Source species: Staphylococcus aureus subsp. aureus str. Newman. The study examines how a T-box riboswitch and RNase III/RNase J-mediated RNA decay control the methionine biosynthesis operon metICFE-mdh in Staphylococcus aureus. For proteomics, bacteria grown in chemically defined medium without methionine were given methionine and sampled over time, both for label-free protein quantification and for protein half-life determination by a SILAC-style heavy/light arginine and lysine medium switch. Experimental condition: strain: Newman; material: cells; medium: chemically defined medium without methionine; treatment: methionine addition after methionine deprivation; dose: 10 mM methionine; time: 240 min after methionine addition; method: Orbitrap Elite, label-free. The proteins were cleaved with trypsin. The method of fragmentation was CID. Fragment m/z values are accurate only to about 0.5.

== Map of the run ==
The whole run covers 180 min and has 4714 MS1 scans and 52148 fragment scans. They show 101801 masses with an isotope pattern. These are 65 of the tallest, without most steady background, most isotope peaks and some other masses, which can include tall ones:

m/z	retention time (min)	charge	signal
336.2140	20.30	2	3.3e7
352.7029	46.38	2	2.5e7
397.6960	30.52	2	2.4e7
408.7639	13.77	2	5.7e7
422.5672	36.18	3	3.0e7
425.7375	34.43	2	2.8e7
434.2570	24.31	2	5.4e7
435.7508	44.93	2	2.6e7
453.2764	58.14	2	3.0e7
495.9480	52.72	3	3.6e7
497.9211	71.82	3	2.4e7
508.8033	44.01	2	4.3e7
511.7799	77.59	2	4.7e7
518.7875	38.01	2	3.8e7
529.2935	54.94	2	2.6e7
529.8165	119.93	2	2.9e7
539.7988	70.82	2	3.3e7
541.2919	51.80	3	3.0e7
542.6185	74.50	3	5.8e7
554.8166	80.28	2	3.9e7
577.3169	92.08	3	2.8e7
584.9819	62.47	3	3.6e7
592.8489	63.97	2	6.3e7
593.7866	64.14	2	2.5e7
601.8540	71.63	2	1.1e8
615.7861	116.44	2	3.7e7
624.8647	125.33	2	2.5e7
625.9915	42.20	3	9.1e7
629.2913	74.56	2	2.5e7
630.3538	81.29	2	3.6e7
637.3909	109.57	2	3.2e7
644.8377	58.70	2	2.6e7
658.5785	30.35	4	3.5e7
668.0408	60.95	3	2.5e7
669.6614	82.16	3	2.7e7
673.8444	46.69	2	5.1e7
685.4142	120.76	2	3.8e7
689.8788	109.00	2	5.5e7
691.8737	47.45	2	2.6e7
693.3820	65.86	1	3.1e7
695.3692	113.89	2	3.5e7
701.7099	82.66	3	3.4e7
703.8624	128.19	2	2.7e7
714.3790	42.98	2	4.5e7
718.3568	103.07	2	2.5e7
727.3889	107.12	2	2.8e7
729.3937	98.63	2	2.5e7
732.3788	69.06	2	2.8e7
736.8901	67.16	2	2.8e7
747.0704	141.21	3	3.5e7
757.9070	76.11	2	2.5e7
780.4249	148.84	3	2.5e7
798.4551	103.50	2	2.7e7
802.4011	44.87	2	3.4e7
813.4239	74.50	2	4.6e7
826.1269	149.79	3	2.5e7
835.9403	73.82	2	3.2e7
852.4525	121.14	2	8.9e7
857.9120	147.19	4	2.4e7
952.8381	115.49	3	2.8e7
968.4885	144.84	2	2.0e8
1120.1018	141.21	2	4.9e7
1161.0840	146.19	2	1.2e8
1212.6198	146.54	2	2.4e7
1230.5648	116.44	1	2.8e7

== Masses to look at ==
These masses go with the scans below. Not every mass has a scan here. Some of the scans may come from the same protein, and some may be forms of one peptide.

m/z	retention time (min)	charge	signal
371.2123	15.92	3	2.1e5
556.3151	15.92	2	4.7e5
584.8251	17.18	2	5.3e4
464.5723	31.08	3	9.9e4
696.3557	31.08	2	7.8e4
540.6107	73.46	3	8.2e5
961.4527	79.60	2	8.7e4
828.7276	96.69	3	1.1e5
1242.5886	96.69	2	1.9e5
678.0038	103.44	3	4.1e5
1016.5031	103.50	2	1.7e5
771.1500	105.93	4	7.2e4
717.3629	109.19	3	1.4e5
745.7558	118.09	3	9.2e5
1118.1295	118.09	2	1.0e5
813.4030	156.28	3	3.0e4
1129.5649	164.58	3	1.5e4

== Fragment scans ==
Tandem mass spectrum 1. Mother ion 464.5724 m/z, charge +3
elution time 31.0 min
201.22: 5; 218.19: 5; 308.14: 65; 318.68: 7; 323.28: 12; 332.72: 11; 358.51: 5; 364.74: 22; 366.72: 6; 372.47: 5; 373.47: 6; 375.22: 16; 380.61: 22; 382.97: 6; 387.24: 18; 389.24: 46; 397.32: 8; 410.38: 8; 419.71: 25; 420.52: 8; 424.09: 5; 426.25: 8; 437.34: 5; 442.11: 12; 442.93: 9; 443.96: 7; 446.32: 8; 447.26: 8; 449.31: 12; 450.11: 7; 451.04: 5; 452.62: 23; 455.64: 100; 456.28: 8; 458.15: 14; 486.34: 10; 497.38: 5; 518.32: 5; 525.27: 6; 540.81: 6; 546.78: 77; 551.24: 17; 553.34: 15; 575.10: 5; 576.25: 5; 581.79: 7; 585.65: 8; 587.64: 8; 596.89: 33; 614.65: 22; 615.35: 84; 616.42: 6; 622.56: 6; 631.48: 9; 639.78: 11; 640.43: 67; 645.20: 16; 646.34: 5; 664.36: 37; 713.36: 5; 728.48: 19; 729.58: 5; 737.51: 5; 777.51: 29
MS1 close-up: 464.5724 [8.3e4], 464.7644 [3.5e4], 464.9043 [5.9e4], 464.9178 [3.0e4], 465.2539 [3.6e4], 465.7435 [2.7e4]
Assignments: 518.32: y4, 615.35: y5, 308.14: y5^2, 728.48: y6, 364.74: y6^2, 551.24: b5, 664.36: b6, 332.72: b6^2, 777.51: b7, 389.24: b7^2, 387.24: y3-NH3, 616.42: y5+i, 729.58: y6+i
Best match: EHANVILPNNDR [99%]

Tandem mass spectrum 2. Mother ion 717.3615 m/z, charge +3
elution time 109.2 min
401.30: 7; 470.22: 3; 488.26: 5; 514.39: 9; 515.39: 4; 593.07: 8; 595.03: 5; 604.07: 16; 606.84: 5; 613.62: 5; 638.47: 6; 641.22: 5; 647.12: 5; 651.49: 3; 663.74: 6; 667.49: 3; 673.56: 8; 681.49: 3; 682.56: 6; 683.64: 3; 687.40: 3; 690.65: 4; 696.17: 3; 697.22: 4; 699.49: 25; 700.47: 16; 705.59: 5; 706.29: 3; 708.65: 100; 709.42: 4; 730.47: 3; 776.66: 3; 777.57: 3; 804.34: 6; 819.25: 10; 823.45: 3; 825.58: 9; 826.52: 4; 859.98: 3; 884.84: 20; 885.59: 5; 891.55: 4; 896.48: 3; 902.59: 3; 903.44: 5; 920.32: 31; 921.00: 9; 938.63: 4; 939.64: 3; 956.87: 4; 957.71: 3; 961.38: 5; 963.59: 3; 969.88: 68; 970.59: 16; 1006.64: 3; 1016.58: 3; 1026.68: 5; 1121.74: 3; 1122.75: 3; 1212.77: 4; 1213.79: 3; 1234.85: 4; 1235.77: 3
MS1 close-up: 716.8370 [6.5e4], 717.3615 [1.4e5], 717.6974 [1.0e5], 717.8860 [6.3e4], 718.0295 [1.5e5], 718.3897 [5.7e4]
Assignments: 488.26: y4, 651.49: y5, 825.58: y7, 938.63: y8, 819.25: y14^2, 884.84: y15^2, 920.32: y16^2, 969.88: y17^2, 514.39: b5, 1212.77: b11, 515.39: b5+i, 826.52: y7+i, 939.64: y8+i, 1213.79: b11+i
Best match: VLVAMDEFHGIISSYQANR [99%]

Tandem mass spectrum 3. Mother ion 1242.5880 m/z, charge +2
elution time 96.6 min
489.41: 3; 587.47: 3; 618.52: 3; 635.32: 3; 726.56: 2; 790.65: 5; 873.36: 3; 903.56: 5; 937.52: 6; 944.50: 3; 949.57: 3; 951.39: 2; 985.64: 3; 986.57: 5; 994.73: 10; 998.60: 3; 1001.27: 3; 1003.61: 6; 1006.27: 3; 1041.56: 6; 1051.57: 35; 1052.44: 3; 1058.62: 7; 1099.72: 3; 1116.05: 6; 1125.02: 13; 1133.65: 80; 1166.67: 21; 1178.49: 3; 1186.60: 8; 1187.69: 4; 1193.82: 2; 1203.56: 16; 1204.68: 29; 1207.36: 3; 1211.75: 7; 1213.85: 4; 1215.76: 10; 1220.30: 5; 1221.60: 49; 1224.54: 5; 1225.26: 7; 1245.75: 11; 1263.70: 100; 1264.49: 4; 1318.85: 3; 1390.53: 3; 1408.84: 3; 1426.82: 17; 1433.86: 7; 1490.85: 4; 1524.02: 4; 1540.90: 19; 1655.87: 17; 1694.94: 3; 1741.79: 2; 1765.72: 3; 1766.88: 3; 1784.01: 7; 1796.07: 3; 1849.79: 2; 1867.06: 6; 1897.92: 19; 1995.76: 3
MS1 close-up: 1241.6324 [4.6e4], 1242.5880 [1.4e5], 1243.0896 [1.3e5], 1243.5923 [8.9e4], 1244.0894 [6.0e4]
Assignments: 489.41: y4, 618.52: y5, 790.65: y7, 937.52: y8, 994.73: y9, 1051.57: y10, 1166.67: y11, 1263.70: y12, 1426.82: y13, 1540.90: y14, 1655.87: y15, 1784.01: y16, 1897.92: y17, 949.57: y17^2, 1006.27: y18^2, 1133.65: y21^2, 1207.36: y22^2, 587.47: b6, 944.50: b9, 1058.62: b10, 1221.60: b11, 1318.85: b12, 1433.86: b13, 1490.85: b14, 1694.94: b16, 1796.07: b17, 1867.06: b18, 1245.75: y12-H2O, 1408.84: y13-H2O, 1203.56: b11-H2O, 1204.68: b11-NH3, 1849.79: b18-NH3, 1052.44: y10+i
Best match: AFPSAINQDNYPN[Deamidated]GGFTAEQITK [98%]

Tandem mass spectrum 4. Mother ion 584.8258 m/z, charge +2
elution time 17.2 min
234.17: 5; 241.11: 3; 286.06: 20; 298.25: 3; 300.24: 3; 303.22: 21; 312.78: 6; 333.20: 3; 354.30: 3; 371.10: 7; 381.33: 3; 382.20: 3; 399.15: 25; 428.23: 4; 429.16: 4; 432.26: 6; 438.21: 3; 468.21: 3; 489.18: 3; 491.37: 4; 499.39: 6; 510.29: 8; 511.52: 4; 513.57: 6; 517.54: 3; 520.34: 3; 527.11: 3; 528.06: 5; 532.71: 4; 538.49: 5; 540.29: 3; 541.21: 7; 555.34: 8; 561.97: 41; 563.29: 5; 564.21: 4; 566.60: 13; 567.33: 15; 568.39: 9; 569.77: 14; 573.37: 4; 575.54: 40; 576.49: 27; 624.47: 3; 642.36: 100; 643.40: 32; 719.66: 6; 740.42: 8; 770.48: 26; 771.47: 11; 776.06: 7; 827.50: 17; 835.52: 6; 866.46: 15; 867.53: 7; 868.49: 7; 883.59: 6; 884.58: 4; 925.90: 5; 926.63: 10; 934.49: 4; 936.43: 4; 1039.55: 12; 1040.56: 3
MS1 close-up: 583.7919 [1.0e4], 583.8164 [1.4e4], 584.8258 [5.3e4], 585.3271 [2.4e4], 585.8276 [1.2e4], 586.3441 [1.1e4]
Assignments: 303.22: y2, 432.26: y3, 642.36: y5, 770.48: y6, 883.59: y7, 286.06: b3, 399.15: b4, 866.46: b8, 381.33: b4-H2O, 510.29: b5-NH3, 371.10: a4, 575.54: p-H2O^2, 643.40: y5+i, 771.47: y6+i, 867.53: b8+i, 884.58: y7+i
Best match: [Carbamidomethyl]-GGNLKPLEQR [70%]

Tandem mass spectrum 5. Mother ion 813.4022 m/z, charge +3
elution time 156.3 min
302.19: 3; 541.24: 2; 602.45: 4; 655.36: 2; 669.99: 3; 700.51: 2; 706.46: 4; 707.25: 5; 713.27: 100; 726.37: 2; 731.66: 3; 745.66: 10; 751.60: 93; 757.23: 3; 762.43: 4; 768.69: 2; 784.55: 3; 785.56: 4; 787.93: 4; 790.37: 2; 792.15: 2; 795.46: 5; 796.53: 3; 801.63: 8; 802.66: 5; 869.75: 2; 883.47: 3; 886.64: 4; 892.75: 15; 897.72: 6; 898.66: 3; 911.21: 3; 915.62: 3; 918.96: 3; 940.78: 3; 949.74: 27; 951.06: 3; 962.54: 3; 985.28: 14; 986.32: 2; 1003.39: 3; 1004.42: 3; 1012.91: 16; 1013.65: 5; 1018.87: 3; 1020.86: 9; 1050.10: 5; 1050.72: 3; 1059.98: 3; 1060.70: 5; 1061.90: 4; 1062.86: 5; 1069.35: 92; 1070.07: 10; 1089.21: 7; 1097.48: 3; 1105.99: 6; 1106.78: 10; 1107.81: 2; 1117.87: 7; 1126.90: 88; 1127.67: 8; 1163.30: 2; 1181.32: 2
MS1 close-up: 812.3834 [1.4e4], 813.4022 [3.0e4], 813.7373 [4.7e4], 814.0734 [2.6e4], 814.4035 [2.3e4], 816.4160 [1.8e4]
Assignments: none made
Best match: not identified

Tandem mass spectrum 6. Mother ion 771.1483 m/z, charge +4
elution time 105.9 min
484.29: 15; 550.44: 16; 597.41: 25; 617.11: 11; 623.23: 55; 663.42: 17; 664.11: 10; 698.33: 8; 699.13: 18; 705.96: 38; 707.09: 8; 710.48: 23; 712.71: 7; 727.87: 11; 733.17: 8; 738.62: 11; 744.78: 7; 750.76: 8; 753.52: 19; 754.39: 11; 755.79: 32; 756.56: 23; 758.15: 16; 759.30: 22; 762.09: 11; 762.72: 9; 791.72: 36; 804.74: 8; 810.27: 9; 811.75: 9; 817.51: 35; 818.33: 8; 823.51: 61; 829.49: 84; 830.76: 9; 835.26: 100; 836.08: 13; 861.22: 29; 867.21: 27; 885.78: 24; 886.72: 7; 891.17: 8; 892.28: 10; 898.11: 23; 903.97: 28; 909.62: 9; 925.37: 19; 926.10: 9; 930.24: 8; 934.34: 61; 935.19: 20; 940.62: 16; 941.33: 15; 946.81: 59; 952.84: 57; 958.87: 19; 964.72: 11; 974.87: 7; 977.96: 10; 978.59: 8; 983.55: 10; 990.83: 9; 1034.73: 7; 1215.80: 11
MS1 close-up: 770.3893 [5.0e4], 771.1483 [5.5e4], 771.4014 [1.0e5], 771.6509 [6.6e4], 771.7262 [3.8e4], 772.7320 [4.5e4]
Assignments: none made
Best match: no reliable match

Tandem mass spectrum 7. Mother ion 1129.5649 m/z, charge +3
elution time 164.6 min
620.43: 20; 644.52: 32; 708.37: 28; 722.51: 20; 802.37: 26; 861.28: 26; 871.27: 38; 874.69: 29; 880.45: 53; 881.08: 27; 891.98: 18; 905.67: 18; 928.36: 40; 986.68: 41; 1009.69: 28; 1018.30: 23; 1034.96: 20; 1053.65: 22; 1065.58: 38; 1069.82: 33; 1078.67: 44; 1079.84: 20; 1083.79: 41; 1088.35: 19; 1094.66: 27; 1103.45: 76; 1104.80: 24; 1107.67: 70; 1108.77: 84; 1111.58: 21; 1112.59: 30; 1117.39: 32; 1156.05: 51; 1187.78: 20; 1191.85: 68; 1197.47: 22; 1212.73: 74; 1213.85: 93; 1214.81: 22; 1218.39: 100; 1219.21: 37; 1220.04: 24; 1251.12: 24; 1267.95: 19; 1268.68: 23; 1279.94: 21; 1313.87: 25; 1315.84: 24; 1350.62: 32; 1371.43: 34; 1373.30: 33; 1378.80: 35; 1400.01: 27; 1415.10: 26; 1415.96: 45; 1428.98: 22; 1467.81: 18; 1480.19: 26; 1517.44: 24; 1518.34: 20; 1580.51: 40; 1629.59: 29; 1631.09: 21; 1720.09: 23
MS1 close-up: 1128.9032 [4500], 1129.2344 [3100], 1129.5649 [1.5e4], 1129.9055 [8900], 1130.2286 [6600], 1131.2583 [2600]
Assignments: none made
Best match: none found

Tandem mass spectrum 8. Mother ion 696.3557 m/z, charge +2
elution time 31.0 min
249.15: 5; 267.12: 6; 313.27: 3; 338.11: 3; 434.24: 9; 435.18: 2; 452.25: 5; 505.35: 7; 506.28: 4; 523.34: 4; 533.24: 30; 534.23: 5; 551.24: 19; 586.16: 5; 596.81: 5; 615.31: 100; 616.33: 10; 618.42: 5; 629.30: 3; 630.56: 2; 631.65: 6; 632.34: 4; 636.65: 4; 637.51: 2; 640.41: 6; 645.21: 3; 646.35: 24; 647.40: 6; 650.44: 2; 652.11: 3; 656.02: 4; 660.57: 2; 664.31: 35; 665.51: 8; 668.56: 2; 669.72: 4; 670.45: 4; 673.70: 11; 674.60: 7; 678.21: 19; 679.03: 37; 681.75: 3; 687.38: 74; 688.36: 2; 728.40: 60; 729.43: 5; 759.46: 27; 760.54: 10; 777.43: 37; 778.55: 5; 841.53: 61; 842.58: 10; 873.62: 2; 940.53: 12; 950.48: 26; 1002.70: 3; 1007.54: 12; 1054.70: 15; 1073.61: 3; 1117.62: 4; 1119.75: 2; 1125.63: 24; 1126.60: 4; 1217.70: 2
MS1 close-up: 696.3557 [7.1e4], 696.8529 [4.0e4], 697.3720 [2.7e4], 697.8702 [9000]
Same neutral mass as scan 1, at another charge and at about the same time. The peaks in common include scan 1's b5, b6, b7, y5 and y6.
Assignments: 615.31: y5, 728.40: y6, 841.53: y7, 940.53: y8, 1054.70: y9, 1125.63: y10, 267.12: b2, 338.11: b3, 452.25: b4, 551.24: b5, 664.31: b6, 777.43: b7, 1217.70: b11, 249.15: b2-H2O, 434.24: b4-H2O, 533.24: b5-H2O, 646.35: b6-H2O, 759.46: b7-H2O, 523.34: a5, 687.38: p-H2O^2, 616.33: y5+i, 729.43: y6+i, 760.54: b7-H2O+i, 778.55: b7+i, 842.58: y7+i, 1126.60: y10+i
Best match: EHANVILPNNDR [99%]

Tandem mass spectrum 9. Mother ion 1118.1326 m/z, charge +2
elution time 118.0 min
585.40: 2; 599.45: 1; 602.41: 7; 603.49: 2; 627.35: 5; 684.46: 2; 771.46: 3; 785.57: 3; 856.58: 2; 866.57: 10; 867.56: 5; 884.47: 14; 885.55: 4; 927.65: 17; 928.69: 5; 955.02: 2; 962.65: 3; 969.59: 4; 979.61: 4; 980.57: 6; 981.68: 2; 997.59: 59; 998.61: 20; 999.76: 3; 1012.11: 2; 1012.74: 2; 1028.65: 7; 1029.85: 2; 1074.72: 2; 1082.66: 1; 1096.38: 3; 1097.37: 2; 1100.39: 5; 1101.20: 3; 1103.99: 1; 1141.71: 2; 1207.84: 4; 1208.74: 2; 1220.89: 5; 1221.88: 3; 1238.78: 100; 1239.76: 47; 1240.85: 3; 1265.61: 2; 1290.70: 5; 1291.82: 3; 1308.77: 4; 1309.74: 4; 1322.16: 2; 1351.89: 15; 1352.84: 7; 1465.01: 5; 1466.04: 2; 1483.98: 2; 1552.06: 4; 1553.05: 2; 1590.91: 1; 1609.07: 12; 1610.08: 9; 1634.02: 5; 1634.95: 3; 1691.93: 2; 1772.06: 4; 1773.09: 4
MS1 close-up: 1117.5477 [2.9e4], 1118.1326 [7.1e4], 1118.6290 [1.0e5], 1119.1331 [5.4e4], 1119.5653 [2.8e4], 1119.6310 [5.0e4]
Assignments: 602.41: y5, 927.65: y8, 1028.65: y9, 1238.78: y11, 1351.89: y12, 1465.01: y13, 1552.06: y14, 1609.07: y15, 1772.06: y16, 1012.11: y18^2, 627.35: b5, 684.46: b6, 771.46: b7, 884.47: b8, 997.59: b9, 1207.84: b11, 1308.77: b12, 1634.02: b15, 1220.89: y11-H2O, 866.57: b8-H2O, 979.61: b9-H2O, 980.57: b9-NH3, 1290.70: b12-H2O, 969.59: a9, 603.49: y5+i, 885.55: b8+i, 928.69: y8+i, 981.68: b9-NH3+i, 998.61: b9+i, 1029.85: y9+i, 1208.74: b11+i, 1221.88: y11-H2O+i, 1239.76: y11+i, 1309.74: b12+i, 1352.84: y12+i, 1466.04: y13+i, 1553.05: y14+i, 1610.08: y15+i, 1634.95: b15+i, 1773.09: y16+i
Best match: VINHYGSLIPLTPLDNSLLR [99%]

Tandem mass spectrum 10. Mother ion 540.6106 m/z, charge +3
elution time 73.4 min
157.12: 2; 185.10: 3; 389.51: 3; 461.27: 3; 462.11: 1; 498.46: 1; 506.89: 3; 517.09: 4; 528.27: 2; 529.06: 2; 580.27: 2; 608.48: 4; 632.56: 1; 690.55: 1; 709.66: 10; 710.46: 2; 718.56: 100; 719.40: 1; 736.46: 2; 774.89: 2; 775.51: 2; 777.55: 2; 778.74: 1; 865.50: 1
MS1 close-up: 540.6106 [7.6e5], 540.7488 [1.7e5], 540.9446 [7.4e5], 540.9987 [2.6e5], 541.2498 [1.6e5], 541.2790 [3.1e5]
Assignments: none made
Best match: none found

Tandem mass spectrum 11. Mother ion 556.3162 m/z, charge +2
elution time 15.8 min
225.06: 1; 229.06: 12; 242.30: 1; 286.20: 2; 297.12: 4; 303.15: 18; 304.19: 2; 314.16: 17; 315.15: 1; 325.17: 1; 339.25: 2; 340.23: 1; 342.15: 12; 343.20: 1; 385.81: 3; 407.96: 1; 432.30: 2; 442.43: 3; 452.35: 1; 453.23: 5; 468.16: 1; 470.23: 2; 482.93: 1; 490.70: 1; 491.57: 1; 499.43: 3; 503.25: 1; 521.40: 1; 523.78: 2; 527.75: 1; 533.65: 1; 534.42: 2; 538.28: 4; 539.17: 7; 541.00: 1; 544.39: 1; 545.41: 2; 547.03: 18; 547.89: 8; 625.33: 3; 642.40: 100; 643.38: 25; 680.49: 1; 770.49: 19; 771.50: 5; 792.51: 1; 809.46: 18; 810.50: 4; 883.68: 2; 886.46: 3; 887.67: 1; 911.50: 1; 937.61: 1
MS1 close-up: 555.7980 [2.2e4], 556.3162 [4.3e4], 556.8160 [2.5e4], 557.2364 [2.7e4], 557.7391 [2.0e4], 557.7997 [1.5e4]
Assignments: 303.15: y2, 642.40: y5, 770.49: y6, 385.81: y6^2, 442.43: y7^2, 499.43: y8^2, 229.06: b3, 342.15: b4, 809.46: b8, 286.20: y2-NH3, 625.33: y5-NH3, 453.23: b5-NH3, 314.16: a4, 547.03: p-H2O^2, 643.38: y5+i, 771.50: y6+i, 810.50: b8+i
Best match: GGNLKPLEQR [99%]

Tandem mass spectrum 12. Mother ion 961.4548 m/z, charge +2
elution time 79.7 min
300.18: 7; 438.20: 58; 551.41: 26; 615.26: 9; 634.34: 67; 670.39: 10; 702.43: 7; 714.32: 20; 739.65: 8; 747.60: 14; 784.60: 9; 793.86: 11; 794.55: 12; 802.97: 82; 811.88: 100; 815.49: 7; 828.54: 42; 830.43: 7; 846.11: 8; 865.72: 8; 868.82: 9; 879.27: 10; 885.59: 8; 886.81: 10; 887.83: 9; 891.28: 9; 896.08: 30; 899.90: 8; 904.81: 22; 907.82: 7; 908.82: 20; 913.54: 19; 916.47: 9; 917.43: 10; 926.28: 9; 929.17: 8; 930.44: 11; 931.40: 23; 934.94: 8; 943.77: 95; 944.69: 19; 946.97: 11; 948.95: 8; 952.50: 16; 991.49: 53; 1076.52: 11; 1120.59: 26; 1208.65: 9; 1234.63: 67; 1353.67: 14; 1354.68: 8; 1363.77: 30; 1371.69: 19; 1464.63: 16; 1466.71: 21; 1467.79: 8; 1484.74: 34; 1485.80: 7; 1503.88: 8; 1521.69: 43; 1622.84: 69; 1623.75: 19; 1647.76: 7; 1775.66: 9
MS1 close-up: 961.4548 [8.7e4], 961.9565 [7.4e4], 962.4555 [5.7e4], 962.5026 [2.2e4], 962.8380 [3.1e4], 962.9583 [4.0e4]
Assignments: 438.20: y3, 551.41: y4, 714.32: y5, 828.54: y6, 991.49: y7, 1120.59: y8, 1234.63: y9, 1363.77: y10, 1464.63: y11, 1521.69: y12, 1622.84: y13, 811.88: y13^2, 300.18: b2, 931.40: b8, 1208.65: b10, 1371.69: b11, 1484.74: b12, 1647.76: b13, 1775.66: b14, 802.97: y13-H2O^2, 896.08: y14-H2O^2, 670.39: b6-H2O, 913.54: b8-H2O, 1076.52: b9-H2O, 1353.67: b11-H2O, 1466.71: b12-H2O, 952.50: p-H2O^2, 1485.80: b12+i, 1623.75: y13+i
Best match: IWTGTENEYNYIYQK [99%]

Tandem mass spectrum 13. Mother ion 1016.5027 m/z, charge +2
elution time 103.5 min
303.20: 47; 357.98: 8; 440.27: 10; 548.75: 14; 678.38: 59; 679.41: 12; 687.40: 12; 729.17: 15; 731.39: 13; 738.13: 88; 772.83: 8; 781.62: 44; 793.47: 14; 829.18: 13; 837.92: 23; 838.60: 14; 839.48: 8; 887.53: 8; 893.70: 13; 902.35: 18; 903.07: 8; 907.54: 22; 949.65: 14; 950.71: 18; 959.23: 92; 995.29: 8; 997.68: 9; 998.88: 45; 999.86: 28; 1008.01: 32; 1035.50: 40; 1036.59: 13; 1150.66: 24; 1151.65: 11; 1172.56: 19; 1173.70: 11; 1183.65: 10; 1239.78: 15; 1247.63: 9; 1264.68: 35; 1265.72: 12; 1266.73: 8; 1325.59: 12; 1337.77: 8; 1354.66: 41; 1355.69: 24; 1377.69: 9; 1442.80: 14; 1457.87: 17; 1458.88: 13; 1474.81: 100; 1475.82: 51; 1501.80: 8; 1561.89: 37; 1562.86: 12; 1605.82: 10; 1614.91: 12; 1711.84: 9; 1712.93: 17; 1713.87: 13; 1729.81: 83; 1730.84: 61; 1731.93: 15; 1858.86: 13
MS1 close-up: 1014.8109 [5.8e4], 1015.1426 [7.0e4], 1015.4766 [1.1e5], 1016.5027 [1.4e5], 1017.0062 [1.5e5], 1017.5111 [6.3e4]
Assignments: 303.20: y2, 678.38: y5, 793.47: y6, 907.54: y7, 1035.50: y8, 1150.66: y9, 1264.68: y10, 1377.69: y11, 1474.81: y12, 738.13: y12^2, 1561.89: y13, 781.62: y13^2, 837.92: y14^2, 959.23: y16^2, 357.98: b3, 997.68: b9, 1239.78: b11, 1354.66: b12, 1501.80: b13, 1614.91: b14, 1729.81: b15, 1247.63: y10-NH3, 829.18: y14-H2O^2, 893.70: y15-H2O^2, 1337.77: b12-NH3, 1711.84: b15-H2O, 1712.93: b15-NH3, 679.41: y5+i, 1036.59: y8+i, 1151.65: y9+i, 1265.72: y10+i, 1355.69: b12+i, 1475.82: y12+i, 1562.86: y13+i, 1713.87: b15-NH3+i, 1730.84: b15+i
Best match: DLELSPINDKNDFLDQR [99%]

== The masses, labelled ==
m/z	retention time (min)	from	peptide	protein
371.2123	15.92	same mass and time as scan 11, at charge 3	GGNLKPLEQR	sspA
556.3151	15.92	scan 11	GGNLKPLEQR	sspA
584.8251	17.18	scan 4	[Carbamidomethyl]-GGNLKPLEQR (uncertain)	sspA, if the peptide is right
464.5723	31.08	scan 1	EHANVILPNNDR	sspA
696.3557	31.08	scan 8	EHANVILPNNDR	sspA
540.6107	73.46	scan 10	no label	-
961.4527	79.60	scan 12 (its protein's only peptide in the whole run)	IWTGTENEYNYIYQK	Phage tail fiber (A0A0H3K842) (rests on one peptide)
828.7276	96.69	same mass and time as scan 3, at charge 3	AFPSAINQDNYPN[Deamidated]GGFTAEQITK	sspA
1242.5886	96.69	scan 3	AFPSAINQDNYPN[Deamidated]GGFTAEQITK	sspA
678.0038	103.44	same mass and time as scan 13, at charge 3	DLELSPINDKNDFLDQR	Uncharacterized protein (A0A0H3K807)
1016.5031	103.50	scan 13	DLELSPINDKNDFLDQR	Uncharacterized protein (A0A0H3K807)
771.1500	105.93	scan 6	no label	-
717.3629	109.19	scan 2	VLVAMDEFHGIISSYQANR	Uncharacterized protein (A0A0H3KF44)
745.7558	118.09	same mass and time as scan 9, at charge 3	VINHYGSLIPLTPLDNSLLR	Uncharacterized protein (A0A0H3K807)
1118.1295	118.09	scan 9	VINHYGSLIPLTPLDNSLLR	Uncharacterized protein (A0A0H3K807)
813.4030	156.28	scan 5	no label	-
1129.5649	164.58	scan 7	no label	-

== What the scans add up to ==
- Scans 1, 3, 8 and 11: 3 peptides of Glutamyl endopeptidase (sspA, P0C1U8). These scans cover residues 55-76 and 133-155 of its 336 residues. Scan 4 may belong here too.
- Scans 9 and 13: 2 peptides of Uncharacterized protein (NWMN_0925, A0A0H3K807). These scans cover residues 310-346 of its 405 residues.